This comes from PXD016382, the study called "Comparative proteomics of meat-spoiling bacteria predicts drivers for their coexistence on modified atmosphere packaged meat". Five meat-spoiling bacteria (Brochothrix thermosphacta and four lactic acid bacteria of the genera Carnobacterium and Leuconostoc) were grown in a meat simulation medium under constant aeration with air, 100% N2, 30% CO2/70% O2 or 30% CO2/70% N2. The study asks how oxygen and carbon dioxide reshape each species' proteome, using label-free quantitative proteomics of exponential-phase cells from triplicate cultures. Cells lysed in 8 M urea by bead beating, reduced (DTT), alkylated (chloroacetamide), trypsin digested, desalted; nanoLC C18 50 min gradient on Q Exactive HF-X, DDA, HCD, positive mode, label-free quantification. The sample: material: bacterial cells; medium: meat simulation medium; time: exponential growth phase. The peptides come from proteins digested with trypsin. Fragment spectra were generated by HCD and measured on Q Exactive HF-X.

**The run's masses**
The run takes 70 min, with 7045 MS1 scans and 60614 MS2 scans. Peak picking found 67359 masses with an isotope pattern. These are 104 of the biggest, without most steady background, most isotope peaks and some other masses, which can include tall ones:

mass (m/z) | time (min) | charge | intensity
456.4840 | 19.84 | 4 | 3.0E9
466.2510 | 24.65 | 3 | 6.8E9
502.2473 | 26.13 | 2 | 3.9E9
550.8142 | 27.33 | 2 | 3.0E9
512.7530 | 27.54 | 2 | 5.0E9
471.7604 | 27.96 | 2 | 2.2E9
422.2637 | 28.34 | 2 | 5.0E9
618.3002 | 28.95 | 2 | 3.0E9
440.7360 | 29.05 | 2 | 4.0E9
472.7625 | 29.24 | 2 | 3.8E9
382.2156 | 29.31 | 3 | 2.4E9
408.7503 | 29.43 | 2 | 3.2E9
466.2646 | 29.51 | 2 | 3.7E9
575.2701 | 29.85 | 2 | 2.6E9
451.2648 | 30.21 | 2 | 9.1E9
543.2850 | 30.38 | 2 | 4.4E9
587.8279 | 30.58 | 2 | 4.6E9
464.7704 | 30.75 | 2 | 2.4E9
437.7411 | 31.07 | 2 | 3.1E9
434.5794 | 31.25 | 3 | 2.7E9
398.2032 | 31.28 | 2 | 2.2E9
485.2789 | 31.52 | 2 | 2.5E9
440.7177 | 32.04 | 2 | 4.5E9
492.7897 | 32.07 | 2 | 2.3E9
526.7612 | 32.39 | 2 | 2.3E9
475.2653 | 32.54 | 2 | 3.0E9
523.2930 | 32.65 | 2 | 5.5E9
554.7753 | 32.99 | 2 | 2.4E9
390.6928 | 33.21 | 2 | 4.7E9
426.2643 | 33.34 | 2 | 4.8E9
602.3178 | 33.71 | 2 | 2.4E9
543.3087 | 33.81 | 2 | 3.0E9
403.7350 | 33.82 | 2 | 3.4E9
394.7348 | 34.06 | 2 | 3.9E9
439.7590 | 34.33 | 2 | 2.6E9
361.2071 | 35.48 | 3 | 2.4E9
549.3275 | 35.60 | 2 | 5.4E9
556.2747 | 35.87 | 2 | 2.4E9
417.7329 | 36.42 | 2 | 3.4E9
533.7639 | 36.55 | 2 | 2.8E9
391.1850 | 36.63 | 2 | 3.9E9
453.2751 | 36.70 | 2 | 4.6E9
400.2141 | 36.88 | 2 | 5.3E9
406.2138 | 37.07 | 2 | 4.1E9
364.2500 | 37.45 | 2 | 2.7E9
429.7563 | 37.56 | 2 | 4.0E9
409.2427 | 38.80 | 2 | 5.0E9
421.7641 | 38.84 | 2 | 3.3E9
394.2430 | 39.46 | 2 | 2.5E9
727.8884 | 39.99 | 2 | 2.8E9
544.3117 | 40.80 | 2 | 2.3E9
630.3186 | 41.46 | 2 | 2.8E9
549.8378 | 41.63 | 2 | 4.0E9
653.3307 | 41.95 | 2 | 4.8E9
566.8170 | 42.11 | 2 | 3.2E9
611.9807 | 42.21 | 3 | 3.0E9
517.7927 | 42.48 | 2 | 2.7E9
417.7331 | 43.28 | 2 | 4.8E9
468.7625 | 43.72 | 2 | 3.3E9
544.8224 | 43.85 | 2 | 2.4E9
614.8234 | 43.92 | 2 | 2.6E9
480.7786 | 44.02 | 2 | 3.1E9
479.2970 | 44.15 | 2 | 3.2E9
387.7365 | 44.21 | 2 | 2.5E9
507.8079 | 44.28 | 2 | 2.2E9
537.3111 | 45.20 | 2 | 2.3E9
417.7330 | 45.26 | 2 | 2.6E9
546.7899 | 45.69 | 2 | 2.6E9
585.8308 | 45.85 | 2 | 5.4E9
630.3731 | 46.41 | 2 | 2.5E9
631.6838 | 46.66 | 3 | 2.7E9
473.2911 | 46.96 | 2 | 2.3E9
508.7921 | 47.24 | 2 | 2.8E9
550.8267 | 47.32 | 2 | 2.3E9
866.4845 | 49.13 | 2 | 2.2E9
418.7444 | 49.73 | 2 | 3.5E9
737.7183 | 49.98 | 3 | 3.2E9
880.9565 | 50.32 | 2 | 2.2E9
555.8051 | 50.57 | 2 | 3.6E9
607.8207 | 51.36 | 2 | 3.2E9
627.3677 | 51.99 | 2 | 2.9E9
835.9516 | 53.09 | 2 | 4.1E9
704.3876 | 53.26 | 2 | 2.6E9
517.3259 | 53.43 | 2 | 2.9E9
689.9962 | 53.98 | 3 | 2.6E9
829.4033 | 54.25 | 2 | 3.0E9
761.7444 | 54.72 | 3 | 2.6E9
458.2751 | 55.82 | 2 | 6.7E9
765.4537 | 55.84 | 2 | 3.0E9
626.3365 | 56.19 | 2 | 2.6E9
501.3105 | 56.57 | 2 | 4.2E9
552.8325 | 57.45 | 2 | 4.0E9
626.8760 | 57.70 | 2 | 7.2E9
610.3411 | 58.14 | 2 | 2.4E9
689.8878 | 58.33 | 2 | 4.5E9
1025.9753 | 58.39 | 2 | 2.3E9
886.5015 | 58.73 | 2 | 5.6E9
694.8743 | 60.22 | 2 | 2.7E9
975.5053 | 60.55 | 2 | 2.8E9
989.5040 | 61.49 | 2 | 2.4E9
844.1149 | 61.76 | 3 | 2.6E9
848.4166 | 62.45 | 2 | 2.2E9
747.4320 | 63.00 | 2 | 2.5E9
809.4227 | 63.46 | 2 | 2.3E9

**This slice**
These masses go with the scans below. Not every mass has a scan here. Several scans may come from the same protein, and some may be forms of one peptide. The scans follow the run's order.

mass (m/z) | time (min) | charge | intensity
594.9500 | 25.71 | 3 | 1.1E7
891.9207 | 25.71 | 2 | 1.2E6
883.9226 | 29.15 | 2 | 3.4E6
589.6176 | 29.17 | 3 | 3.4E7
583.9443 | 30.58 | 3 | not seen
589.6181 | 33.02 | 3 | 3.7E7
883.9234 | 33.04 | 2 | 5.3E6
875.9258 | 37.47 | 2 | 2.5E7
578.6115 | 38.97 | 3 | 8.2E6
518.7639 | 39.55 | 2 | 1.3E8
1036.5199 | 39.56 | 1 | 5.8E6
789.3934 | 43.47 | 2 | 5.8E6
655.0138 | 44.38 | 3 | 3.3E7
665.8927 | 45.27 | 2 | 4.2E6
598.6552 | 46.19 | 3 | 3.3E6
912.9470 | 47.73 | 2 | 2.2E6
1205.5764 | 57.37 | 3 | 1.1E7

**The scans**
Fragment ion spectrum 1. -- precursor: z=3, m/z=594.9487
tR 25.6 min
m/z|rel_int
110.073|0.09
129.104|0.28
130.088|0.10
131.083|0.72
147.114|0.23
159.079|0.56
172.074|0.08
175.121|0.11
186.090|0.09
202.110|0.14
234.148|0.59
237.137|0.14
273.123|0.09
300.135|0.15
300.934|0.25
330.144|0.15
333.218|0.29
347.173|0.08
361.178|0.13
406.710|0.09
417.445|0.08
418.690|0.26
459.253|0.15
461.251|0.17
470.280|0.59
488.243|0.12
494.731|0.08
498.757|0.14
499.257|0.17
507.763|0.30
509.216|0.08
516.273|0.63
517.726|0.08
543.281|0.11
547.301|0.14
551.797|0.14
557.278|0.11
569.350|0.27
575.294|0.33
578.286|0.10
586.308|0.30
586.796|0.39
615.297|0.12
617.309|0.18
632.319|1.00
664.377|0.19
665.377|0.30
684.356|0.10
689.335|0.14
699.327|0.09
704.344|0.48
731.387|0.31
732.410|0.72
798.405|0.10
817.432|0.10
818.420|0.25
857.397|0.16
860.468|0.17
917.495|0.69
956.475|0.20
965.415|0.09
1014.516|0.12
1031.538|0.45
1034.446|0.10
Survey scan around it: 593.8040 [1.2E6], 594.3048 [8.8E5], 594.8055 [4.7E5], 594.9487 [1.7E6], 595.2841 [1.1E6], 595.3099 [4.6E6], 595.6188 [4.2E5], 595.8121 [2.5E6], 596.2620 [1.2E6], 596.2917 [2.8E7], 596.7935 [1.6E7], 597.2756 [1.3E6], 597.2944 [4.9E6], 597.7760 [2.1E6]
Proposed peptide: KGEM[+15.9949]INM[+15.9949]ESVGNGQTR (99%)
Protein: Large ribosomal subunit assembly factor BipA (typA, A0A9Q3SWS9)
Peak labels: 175.121 [y1] | 300.135 [int. NGQ] | 418.690 [b7^2+] | 461.251 [y4] | 517.726 [b9-H2O^2+] | 557.278 [b5-H2O] | 575.294 [b5] | 615.297 [y6-NH3] | 632.319 [y6] | 689.335 [b6] | 731.387 [y7] | 818.420 [y8] | 965.415 [b8] | 1034.446 [b9-H2O]
Probable second peptide in the scan: SANGQYVHVSK, 2+, precursor 595.31. Ions: 147.114 [y1] | 159.079 [b2] | 234.148 [y2] | 273.123 [b3] | 330.144 [b4] | 333.218 [y3] | 470.280 [y4] | 569.350 [y5] | 732.410 [y6] | 857.397 [b8] | 860.468 [y7] | 917.495 [y8] | 956.475 [b9] | 1031.538 [y9]

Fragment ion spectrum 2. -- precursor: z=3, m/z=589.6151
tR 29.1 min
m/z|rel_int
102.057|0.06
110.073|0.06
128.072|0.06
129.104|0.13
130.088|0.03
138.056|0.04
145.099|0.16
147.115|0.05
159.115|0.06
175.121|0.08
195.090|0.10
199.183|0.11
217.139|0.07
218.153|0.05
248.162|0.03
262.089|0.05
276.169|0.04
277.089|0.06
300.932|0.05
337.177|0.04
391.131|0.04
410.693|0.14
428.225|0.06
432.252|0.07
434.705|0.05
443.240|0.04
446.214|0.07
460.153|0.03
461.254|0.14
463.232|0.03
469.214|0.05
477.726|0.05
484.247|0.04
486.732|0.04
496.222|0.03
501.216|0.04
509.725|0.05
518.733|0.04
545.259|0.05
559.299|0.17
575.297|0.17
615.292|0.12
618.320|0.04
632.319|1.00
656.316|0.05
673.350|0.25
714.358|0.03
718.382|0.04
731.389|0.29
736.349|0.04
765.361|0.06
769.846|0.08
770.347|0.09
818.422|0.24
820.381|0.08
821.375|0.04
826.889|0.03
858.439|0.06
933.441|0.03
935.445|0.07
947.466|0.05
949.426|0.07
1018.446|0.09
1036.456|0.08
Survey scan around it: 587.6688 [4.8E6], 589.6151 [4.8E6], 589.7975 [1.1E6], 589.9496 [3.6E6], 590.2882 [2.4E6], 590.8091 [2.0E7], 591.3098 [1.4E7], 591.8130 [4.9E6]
Relative to scan 1, this peptide measures about 16.00 Da lighter. Recurring here: scan 1's y1, y4, y6, y7 and y8. Moved by the same mass, divided by the ion's charge: that scan's b5 to 559.299, b6 to 673.350, b7^2+ to 410.693, b8 to 949.426.
Proposed peptide: KGEMINM[+15.9949]ESVGNGQTR (90%)
Protein: Large ribosomal subunit assembly factor BipA (typA, A0A9Q3SWS9)
Peak labels: 102.057 [imm(E)] | 175.121 [y1] | 262.089 [int. NM[+15.9949]] | 276.169 [y2] | 277.089 [int. M[+15.9949]E] | 337.177 [b6^2+] | 391.131 [int. NM[+15.9949]E] | 410.693 [b7^2+] | 443.240 [y4-H2O] | 446.214 [b4] | 461.254 [y4] | 509.725 [b9-H2O^2+] | 518.733 [b9^2+] | 559.299 [b5] | 575.297 [y5] | 615.292 [y6-NH3] | 632.319 [y6] | 656.316 [b6-NH3] | 673.350 [b6] | 714.358 [y7-NH3] | 731.389 [y7] | 818.422 [y8] | 820.381 [b7] | 947.466 [y9] | 949.426 [b8] | 1018.446 [b9-H2O] | 1036.456 [b9]

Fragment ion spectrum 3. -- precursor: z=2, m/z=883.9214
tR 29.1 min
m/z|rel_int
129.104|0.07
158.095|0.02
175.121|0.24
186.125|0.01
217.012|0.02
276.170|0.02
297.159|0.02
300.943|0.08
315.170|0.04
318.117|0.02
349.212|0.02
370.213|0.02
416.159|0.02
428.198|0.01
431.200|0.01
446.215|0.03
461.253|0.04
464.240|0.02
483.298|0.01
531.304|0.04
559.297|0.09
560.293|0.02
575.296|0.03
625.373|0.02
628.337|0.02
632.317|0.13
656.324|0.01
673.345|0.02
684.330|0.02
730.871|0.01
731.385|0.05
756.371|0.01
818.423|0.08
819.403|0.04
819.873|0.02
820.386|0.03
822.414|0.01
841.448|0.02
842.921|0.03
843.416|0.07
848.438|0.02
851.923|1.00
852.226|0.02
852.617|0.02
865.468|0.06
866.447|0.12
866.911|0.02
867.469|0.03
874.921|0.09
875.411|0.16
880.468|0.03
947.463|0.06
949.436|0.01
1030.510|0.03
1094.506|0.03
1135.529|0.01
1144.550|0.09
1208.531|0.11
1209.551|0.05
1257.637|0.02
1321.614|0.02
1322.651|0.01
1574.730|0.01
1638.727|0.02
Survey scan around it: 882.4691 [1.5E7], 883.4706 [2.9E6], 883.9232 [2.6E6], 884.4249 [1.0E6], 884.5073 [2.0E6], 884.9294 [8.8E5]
The same neutral mass as scan 2, at another charge and at about the same time. The peaks in common include scan 2's y1, y2, y4, y5, y6, y7, y8 and y9.
Proposed peptide: KGEMINM[+15.9949]ESVGNGQTR (99%)
Protein: Large ribosomal subunit assembly factor BipA (typA, A0A9Q3SWS9)
Peak labels: 158.095 [y1-NH3] | 175.121 [y1] | 186.125 [b2] | 276.170 [y2] | 297.159 [b3-H2O] | 315.170 [b3] | 318.117 [int. GEM] | 428.198 [b4-H2O] | 431.200 [int. GEMI] | 446.215 [b4] | 461.253 [y4] | 531.304 [a5] | 559.297 [b5] | 575.296 [y5] | 632.317 [y6] | 656.324 [b6-NH3] | 673.345 [b6] | 731.385 [y7] | 818.423 [y8] | 819.873 [y15^2+] | 820.386 [b7] | 851.923 [prec-CH4SO^2+] | 874.921 [prec-H2O^2+] | 875.411 [prec-NH3^2+] | 947.463 [y9] | 949.436 [b8] | 1094.506 [y10] | 1135.529 [b10] | 1144.550 [y11-CH4SO] | 1208.531 [y11] | 1257.637 [y12-CH4SO] | 1321.614 [y12] | 1574.730 [b15-H2O] | 1638.727 [y15]

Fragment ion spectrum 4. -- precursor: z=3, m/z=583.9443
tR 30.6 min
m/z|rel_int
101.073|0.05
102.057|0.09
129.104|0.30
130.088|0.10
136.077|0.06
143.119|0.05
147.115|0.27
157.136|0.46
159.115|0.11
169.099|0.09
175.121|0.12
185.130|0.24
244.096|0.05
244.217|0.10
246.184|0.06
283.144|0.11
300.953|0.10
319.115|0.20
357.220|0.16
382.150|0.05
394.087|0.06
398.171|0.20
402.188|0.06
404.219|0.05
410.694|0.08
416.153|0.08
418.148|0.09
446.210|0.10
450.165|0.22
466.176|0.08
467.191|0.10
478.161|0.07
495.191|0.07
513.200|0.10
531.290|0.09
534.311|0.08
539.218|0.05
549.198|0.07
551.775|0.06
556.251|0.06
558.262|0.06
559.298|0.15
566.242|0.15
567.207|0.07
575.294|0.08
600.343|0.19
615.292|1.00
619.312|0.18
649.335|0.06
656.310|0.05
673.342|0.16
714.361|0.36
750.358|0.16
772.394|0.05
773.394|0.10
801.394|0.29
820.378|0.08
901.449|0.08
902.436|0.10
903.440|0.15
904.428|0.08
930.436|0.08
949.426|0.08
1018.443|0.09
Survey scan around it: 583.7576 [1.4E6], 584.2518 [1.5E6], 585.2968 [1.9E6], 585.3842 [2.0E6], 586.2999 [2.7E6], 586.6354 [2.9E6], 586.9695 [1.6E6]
Proposed peptide: KGEMINM[+15.9949]ESVGN[-17.0265]GQTR (45%); else KGEMINM[+15.9949]ESVGNGQ[-17.0265]TR (20%); else another sequence or form (35%)
Too few site-determining ions to place the modification firmly.
Protein: Large ribosomal subunit assembly factor BipA (typA, A0A9Q3SWS9), if the peptide is right
Peak labels under the best match: 101.073 [imm(Q)] | 102.057 [imm(E)] | 169.099 [b2-NH3] | 175.121 [y1] | 410.694 [b7^2+] | 446.210 [b4] | 558.262 [y5] | 559.298 [b5] | 615.292 [y6] | 656.310 [b6-NH3] | 673.342 [b6] | 714.361 [y7] | 801.394 [y8] | 820.378 [b7] | 930.436 [y9] | 949.426 [b8] | 1018.443 [b9-H2O]

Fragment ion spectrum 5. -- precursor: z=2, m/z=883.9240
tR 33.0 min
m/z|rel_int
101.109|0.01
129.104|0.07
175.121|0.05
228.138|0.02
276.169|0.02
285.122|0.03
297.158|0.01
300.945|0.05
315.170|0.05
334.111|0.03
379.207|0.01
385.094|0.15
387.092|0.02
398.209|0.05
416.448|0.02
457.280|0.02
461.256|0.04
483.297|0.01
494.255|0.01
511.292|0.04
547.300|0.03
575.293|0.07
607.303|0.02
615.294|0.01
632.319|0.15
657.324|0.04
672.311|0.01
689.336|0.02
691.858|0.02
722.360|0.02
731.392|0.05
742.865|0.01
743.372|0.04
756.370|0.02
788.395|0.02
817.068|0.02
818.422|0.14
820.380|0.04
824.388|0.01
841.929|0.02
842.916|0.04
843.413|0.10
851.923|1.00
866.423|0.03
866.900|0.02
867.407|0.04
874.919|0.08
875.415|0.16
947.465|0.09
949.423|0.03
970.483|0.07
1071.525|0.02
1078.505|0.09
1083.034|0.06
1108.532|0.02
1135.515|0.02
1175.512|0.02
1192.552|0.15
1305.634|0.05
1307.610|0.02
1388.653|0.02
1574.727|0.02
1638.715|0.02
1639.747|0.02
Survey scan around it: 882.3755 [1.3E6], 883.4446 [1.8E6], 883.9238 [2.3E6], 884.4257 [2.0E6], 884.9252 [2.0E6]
The same precursor as scan 3, but 4 min later. A modification may sit on another residue here, which would move the fragments between the two sites. The peaks in common include scan 3's b10, y1, y2, y4, y6, y7, y8 and y9.
Proposed peptide: KGEM[+15.9949]INMESVGNGQTR (99%)
Protein: Large ribosomal subunit assembly factor BipA (typA, A0A9Q3SWS9)
Peak labels: 101.109 [a1] | 175.121 [y1] | 276.169 [y2] | 297.158 [b3-H2O] | 315.170 [b3] | 334.111 [int. GEM[+15.9949]] | 398.209 [b4-CH4SO] | 461.256 [y4] | 511.292 [b5-CH4SO] | 547.300 [a5] | 575.293 [b5] | 615.294 [y6-NH3] | 632.319 [y6] | 672.311 [b6-NH3] | 689.336 [b6] | 731.392 [y7] | 818.422 [y8] | 820.380 [b7] | 851.923 [prec-CH4SO^2+] | 874.919 [prec-H2O^2+] | 875.415 [prec-NH3^2+] | 947.465 [y9] | 949.423 [b8] | 1071.525 [b10-CH4SO] | 1078.505 [y10] | 1135.515 [b10] | 1175.512 [b11-NH3] | 1192.552 [b11] | 1305.634 [y12] | 1574.727 [b15-H2O]

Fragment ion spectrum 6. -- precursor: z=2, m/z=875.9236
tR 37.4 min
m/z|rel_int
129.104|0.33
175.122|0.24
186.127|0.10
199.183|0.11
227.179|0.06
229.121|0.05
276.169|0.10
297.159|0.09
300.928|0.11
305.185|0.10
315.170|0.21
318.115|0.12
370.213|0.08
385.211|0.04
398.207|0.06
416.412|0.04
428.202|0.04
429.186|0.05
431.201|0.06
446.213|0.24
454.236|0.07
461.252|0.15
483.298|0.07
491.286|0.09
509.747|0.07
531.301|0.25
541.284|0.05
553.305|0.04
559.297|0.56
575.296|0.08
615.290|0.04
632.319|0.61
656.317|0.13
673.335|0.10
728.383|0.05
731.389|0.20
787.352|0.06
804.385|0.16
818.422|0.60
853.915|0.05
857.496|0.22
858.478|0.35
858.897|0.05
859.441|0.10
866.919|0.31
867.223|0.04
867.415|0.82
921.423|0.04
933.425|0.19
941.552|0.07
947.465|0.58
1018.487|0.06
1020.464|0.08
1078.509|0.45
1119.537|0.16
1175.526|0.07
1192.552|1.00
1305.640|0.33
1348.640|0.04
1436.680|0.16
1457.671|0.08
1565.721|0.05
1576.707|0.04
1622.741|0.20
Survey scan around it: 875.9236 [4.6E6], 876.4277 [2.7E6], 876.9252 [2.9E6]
Compared with scan 2, this peptide measures about 15.99 Da lighter. Recurring here: scan 2's y1, y2, y4, y5, y6, y7, y8 and y9. Moved by the same mass: that scan's b7 to 804.385, b8 to 933.425, b9 to 1020.464.
Proposed peptide: KGEMINMESVGNGQTR (99%)
Protein: Large ribosomal subunit assembly factor BipA (typA, A0A9Q3SWS9)
Peak labels: 175.122 [y1] | 186.127 [b2] | 276.169 [y2] | 297.159 [b3-H2O] | 315.170 [b3] | 318.115 [int. GEM] | 428.202 [b4-H2O] | 429.186 [b4-NH3] | 431.201 [int. GEMI] | 446.213 [b4] | 461.252 [y4] | 531.301 [a5] | 541.284 [b5-H2O] | 559.297 [b5] | 575.296 [y5] | 615.290 [y6-NH3] | 632.319 [y6] | 656.317 [b6-NH3] | 731.389 [y7] | 787.352 [b7-NH3] | 804.385 [b7] | 818.422 [y8] | 866.919 [prec-H2O^2+] | 867.415 [prec-NH3^2+] | 933.425 [b8] | 947.465 [y9] | 1020.464 [b9] | 1078.509 [y10] | 1119.537 [b10] | 1175.526 [y11-NH3] | 1192.552 [y11] | 1305.640 [y12] | 1436.680 [y13] | 1457.671 [b14-H2O] | 1565.721 [y14] | 1622.741 [y15]

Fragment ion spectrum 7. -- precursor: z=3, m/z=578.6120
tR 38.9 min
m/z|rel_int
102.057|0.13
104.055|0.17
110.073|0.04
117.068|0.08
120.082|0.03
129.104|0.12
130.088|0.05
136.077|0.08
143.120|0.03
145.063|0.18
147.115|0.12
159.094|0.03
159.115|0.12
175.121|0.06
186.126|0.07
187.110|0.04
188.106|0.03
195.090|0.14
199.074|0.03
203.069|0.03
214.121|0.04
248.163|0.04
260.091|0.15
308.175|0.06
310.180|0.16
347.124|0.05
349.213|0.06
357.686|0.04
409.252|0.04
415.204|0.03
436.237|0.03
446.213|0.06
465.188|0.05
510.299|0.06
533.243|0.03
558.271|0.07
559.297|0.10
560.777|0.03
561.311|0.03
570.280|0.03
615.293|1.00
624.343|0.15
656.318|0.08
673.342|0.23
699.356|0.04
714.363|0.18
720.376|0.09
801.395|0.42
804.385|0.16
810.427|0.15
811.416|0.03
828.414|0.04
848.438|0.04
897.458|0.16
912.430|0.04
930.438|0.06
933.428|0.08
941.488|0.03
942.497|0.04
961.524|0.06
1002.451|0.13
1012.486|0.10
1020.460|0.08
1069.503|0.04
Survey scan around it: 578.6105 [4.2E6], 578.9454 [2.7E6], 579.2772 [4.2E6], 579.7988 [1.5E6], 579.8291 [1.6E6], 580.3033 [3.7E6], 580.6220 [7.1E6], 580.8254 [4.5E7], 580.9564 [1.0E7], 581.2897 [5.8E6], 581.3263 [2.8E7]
Relative to scan 6, the neutral mass is about 17.02 Da lighter. Recurring here: scan 6's b2, b4, b5, b7, b8, b9 and y1. Shifted by that mass: scan 6's y5 to 558.271, y6 to 615.293, y7 to 714.363, y8 to 801.395, y9 to 930.438.
Proposed peptide: KGEMINMESVGN[-17.0265]GQTR (50%); else KGEMINMESVGNGQ[-17.0265]TR (20%); else another sequence or form (30%)
Too few site-determining ions to place the modification firmly.
Protein: Large ribosomal subunit assembly factor BipA (typA, A0A9Q3SWS9), if the peptide is right
Peak labels under the best match: 102.057 [imm(E)] | 104.055 [imm(M)] | 159.115 [int. SV-CO] | 175.121 [y1] | 186.126 [b2] | 187.110 [int. SV] | 357.686 [y7^2+] | 446.213 [b4] | 558.271 [y5] | 559.297 [b5] | 615.293 [y6] | 656.318 [b6-NH3] | 673.342 [b6] | 714.363 [y7] | 801.395 [y8] | 804.385 [b7] | 912.430 [y9-H2O] | 930.438 [y9] | 933.428 [b8] | 1002.451 [b9-H2O] | 1020.460 [b9]

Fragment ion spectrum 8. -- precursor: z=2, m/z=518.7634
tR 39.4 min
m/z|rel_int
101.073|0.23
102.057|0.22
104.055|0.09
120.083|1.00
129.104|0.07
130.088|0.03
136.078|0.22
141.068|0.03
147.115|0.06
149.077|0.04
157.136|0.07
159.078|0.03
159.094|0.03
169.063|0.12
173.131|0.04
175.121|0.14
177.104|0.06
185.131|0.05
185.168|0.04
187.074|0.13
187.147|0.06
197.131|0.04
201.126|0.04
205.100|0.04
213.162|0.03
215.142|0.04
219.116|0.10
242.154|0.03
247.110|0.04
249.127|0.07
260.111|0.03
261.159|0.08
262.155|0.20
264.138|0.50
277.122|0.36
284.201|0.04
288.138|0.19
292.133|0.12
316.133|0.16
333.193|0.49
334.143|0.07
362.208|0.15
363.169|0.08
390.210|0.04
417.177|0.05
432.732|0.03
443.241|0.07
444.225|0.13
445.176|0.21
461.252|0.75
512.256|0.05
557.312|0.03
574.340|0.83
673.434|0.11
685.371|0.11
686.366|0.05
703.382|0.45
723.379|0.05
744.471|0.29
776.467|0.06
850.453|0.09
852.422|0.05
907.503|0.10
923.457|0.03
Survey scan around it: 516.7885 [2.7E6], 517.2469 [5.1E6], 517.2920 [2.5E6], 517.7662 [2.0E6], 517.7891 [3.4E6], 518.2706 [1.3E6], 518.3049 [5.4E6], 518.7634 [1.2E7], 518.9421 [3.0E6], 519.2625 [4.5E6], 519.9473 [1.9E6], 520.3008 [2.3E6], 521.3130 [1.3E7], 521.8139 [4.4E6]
Proposed peptide: EGFELQASR (99%)
Protein: Large ribosomal subunit assembly factor BipA (typA, A0A9Q3SWS9)
Peak labels: 101.073 [imm(Q)] | 102.057 [a1] | 120.083 [imm(F)] | 159.078 [a2] | 169.063 [b2-H2O] | 175.121 [y1] | 177.104 [int. GF-CO] | 187.074 [b2] | 205.100 [int. GF] | 242.154 [int. LQ] | 249.127 [int. FE-CO] | 262.155 [y2] | 277.122 [int. FE] | 316.133 [b3-H2O] | 333.193 [y3] | 334.143 [b3] | 390.210 [int. FEL] | 443.241 [y4-H2O] | 444.225 [y4-NH3] | 445.176 [b4-H2O] | 461.252 [y4] | 557.312 [y5-NH3] | 574.340 [y5] | 685.371 [y6-H2O] | 703.382 [y6] | 850.453 [y7]

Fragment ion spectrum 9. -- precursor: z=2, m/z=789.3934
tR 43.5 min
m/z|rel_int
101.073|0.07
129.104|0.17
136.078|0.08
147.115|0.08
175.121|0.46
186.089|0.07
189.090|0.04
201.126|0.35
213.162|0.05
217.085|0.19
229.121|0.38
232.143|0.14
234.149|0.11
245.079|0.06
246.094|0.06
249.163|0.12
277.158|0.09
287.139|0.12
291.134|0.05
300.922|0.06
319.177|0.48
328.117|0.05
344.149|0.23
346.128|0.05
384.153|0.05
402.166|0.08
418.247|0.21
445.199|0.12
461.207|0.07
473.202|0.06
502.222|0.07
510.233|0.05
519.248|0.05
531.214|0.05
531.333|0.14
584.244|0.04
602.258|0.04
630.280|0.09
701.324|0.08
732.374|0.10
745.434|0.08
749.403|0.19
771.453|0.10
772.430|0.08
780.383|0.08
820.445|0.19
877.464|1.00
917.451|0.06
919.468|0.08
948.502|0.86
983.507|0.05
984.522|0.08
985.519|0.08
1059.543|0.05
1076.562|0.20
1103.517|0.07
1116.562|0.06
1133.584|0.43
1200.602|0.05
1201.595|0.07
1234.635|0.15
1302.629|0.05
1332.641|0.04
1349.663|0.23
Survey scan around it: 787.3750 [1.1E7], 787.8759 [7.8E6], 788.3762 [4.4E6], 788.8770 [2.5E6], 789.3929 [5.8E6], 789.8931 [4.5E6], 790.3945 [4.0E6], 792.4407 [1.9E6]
Proposed peptide: VEDTGQAGAW[+31.9898]LVSGR (90%)
Protein: Large ribosomal subunit assembly factor BipA (typA, A0A9Q3SWS9)
Peak labels: 101.073 [imm(Q)] | 175.121 [y1] | 186.089 [int. GQ] | 189.090 [int. DT-CO] | 201.126 [a2] | 213.162 [int. LV] | 217.085 [int. DT] | 229.121 [b2] | 232.143 [y2] | 245.079 [int. ED] | 287.139 [int. TGQ] | 319.177 [y3] | 328.117 [int. EDT-H2O] | 344.149 [b3] | 346.128 [int. EDT] | 402.166 [int. DTGQ] | 418.247 [y4] | 445.199 [b4] | 502.222 [b5] | 531.333 [y5] | 630.280 [b6] | 701.324 [b7] | 732.374 [y6-NH3] | 749.403 [y6] | 780.383 [prec-H2O^2+] | 820.445 [y7] | 877.464 [y8] | 948.502 [y9] | 1059.543 [y10-NH3] | 1076.562 [y10] | 1116.562 [y11-NH3] | 1133.584 [y11] | 1234.635 [y12] | 1332.641 [y13-NH3] | 1349.663 [y13]

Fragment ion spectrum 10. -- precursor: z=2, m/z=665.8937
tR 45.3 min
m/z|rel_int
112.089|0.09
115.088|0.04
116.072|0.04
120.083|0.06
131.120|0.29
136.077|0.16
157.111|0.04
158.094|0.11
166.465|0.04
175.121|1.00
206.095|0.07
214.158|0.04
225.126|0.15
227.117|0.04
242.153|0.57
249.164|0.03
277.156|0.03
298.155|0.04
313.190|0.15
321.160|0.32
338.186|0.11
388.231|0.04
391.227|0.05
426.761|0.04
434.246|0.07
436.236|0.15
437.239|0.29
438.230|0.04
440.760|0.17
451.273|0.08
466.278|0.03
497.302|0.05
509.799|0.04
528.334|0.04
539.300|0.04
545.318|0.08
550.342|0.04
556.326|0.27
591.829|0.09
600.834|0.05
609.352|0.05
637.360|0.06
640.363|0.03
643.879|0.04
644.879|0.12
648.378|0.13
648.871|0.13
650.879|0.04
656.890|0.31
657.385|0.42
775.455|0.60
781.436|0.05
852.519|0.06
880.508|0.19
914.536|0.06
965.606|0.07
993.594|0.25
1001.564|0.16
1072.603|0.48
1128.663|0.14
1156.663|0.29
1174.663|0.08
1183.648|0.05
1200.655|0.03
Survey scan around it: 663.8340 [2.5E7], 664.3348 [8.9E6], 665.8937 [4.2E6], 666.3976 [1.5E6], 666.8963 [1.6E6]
Proposed peptide: LQASRPQVIYR (99%)
Protein: Large ribosomal subunit assembly factor BipA (typA, A0A9Q3SWS9)
Peak labels: 112.089 [imm(R-NH3)] | 136.077 [imm(Y)] | 157.111 [y1-H2O] | 158.094 [y1-NH3] | 175.121 [y1] | 214.158 [a2] | 225.126 [b2-NH3] | 242.153 [b2] | 249.164 [int. IY-CO] | 277.156 [int. IY] | 313.190 [b3] | 321.160 [y2-NH3] | 338.186 [y2] | 388.231 [y6^2+] | 391.227 [b7^2+] | 434.246 [y3-NH3] | 440.760 [b8^2+] | 451.273 [y3] | 466.278 [y7^2+] | 497.302 [b9^2+] | 509.799 [y8^2+] | 528.334 [a5] | 539.300 [b5-NH3] | 545.318 [y9^2+] | 550.342 [y4] | 556.326 [b5] | 600.834 [y10-NH3^2+] | 609.352 [y10^2+] | 656.890 [prec-H2O^2+] | 775.455 [y6] | 781.436 [b7] | 852.519 [a8] | 880.508 [b8] | 914.536 [y7-NH3] | 965.606 [a9] | 993.594 [b9] | 1001.564 [y8-NH3] | 1072.603 [y9-NH3] | 1128.663 [a10] | 1156.663 [b10] | 1200.655 [y10-NH3]

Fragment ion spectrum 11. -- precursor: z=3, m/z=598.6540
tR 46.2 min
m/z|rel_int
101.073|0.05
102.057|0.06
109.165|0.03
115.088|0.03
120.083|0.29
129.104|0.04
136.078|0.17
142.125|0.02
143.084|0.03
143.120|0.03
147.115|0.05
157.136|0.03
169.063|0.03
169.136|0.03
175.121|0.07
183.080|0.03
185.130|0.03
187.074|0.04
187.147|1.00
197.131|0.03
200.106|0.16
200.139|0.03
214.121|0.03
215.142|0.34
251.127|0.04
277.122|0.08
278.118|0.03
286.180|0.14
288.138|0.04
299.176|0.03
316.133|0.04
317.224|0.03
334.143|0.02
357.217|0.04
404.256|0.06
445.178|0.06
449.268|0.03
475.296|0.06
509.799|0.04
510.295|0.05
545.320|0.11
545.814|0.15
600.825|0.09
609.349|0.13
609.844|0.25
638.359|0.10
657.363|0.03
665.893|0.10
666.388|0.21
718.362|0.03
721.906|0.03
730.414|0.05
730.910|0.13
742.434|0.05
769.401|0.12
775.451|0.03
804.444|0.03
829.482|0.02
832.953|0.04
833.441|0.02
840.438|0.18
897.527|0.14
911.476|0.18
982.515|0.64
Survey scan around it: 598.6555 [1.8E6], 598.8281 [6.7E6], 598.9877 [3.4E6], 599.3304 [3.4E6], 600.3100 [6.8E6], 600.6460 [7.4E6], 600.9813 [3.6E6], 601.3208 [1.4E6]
Compared with scan 10, the neutral mass is about 463.17 Da heavier. The peaks in common include scan 10's y1, y6, y8^2+ and y9^2+.
Proposed peptide: EGFELQ[+0.9840]ASRPQVIYR (90%)
Protein: Large ribosomal subunit assembly factor BipA (typA, A0A9Q3SWS9)
Peak labels: 101.073 [imm(Q)] | 102.057 [a1] | 120.083 [imm(F)] | 136.078 [imm(Y)] | 169.063 [b2-H2O] | 175.121 [y1] | 187.074 [b2] | 316.133 [b3-H2O] | 334.143 [b3] | 445.178 [b4-H2O] | 509.799 [y8^2+] | 545.320 [y9^2+] | 600.825 [y10-H2O^2+] | 609.844 [y10^2+] | 666.388 [y11^2+] | 721.906 [y12-H2O^2+] | 730.910 [y12^2+] | 775.451 [y6] | 804.444 [y13^2+] | 832.953 [y14^2+]

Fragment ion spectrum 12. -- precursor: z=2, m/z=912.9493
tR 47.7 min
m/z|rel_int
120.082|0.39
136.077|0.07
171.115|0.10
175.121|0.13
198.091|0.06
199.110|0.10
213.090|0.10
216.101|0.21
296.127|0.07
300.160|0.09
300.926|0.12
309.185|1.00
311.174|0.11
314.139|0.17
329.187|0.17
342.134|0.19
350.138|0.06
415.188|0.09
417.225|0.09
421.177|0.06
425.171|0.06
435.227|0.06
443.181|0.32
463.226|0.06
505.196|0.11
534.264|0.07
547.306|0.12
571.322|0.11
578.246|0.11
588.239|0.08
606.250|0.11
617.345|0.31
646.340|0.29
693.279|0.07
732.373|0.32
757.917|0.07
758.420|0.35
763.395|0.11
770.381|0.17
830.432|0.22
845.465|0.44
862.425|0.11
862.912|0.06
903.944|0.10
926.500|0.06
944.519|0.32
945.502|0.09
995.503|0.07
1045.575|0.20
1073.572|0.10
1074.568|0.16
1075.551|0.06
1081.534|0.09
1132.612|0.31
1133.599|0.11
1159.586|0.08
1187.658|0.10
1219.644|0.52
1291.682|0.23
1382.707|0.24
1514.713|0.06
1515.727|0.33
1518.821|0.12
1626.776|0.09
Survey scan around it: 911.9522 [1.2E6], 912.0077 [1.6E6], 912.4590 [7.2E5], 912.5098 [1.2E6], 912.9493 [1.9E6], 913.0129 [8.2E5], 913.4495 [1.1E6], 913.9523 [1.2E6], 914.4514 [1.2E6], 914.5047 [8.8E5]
Proposed peptide: TPDEYSSTVIDSLNQR (99%)
Protein: Large ribosomal subunit assembly factor BipA (typA, A0A9Q3SWS9)
Peak labels: 136.077 [imm(Y)] | 171.115 [a2] | 175.121 [y1] | 199.110 [b2] | 296.127 [b3-H2O] | 314.139 [b3] | 342.134 [int. PDE] | 415.188 [a4] | 417.225 [y3] | 425.171 [b4-H2O] | 443.181 [b4] | 505.196 [int. PDEY] | 588.239 [b5-H2O] | 606.250 [b5] | 617.345 [y5] | 693.279 [b6] | 732.373 [y6] | 845.465 [y7] | 862.425 [y15^2+] | 903.944 [prec-H2O^2+] | 944.519 [y8] | 1045.575 [y9] | 1132.612 [y10] | 1219.644 [y11] | 1382.707 [y12] | 1626.776 [y14]

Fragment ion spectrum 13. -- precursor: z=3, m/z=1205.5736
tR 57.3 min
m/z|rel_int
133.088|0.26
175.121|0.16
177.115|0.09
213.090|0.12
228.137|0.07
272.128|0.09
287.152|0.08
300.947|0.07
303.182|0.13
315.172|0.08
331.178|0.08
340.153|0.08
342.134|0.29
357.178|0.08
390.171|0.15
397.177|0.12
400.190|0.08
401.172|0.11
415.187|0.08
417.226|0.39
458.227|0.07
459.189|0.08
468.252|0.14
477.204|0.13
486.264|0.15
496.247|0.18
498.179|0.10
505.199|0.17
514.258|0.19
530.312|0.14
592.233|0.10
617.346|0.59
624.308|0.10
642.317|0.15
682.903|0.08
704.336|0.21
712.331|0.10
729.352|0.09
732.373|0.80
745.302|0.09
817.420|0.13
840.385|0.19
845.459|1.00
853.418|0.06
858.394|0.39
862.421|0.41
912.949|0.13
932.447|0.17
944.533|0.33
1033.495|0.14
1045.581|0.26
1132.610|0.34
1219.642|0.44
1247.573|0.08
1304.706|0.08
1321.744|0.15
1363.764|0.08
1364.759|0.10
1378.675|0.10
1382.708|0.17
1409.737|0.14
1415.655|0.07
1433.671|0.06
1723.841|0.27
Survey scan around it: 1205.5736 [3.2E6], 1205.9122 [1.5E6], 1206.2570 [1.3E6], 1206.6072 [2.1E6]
Proposed peptide: EIDGVQSEPYESVQIDTPDEYSSTVIDSLNQR picked at isotope +1 (95%)
Protein: Large ribosomal subunit assembly factor BipA (typA, A0A9Q3SWS9)
Peak labels: 175.121 [y1] | 213.090 [int. PD] | 228.137 [int. VQ] | 272.128 [int. DGV] | 303.182 [y2] | 315.172 [int. VQS] | 340.153 [b3-H2O] | 342.134 [int. PDE] | 357.178 [int. QID] | 390.171 [int. EPY] | 397.177 [b4-H2O] | 400.190 [int. DGVQ] | 415.187 [b4] | 417.226 [y3] | 458.227 [int. QIDT] | 477.204 [int. SEPY] | 486.264 [a5] | 496.247 [b5-H2O] | 505.199 [int. PDEY] | 514.258 [b5] | 530.312 [y4] | 592.233 [int. PDEYS] | 617.346 [y5] | 624.308 [b6-H2O] | 642.317 [b6] | 704.336 [int. PYESVQ] | 712.331 [b7-NH3] | 729.352 [b7] | 732.373 [y6] | 840.385 [b8-H2O] | 845.459 [y7] | 853.418 [y15-H2O^2+] | 858.394 [b8] | 862.421 [y15^2+] | 912.949 [y16^2+] | 944.533 [y8] | 1045.581 [y9] | 1132.610 [y10] | 1219.642 [y11] | 1378.675 [y24^2+] | 1382.708 [y12] | 1415.655 [b13-H2O] | 1433.671 [b13] | 1723.841 [y15]

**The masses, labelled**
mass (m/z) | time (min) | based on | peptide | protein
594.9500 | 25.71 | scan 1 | KGEM[+15.9949]INM[+15.9949]ESVGNGQTR | typA
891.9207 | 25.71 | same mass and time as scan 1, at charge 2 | KGEM[+15.9949]INM[+15.9949]ESVGNGQTR | typA
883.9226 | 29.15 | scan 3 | KGEMINM[+15.9949]ESVGNGQTR | typA
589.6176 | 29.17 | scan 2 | KGEMINM[+15.9949]ESVGNGQTR | typA
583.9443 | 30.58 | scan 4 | KGEMINM[+15.9949]ESVGN[-17.0265]GQTR (only a guess) | typA, if the peptide is right
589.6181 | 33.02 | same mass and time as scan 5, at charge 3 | KGEM[+15.9949]INMESVGNGQTR | typA
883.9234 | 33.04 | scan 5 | KGEM[+15.9949]INMESVGNGQTR | typA
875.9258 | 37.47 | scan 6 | KGEMINMESVGNGQTR | typA
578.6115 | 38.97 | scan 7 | KGEMINMESVGN[-17.0265]GQTR (uncertain) | typA, if the peptide is right
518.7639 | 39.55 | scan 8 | EGFELQASR | typA
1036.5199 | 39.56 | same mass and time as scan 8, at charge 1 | EGFELQASR | typA
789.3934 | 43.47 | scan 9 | VEDTGQAGAW[+31.9898]LVSGR | typA
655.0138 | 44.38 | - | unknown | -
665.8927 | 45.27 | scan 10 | LQASRPQVIYR | typA
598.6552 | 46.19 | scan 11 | EGFELQ[+0.9840]ASRPQVIYR | typA
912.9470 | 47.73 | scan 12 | TPDEYSSTVIDSLNQR | typA
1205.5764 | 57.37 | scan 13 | EIDGVQSEPYESVQIDTPDEYSSTVIDSLNQR picked at isotope +1 | typA

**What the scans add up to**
- Scans 1, 2, 3, 5, 6, 8, 9, 10, 11, 12 and 13: 7 peptides of Large ribosomal subunit assembly factor BipA (typA, A0A9Q3SWS9). These scans cover residues 351-365 and 380-442 of its 613 residues. Scans 4 and 7 may belong here too.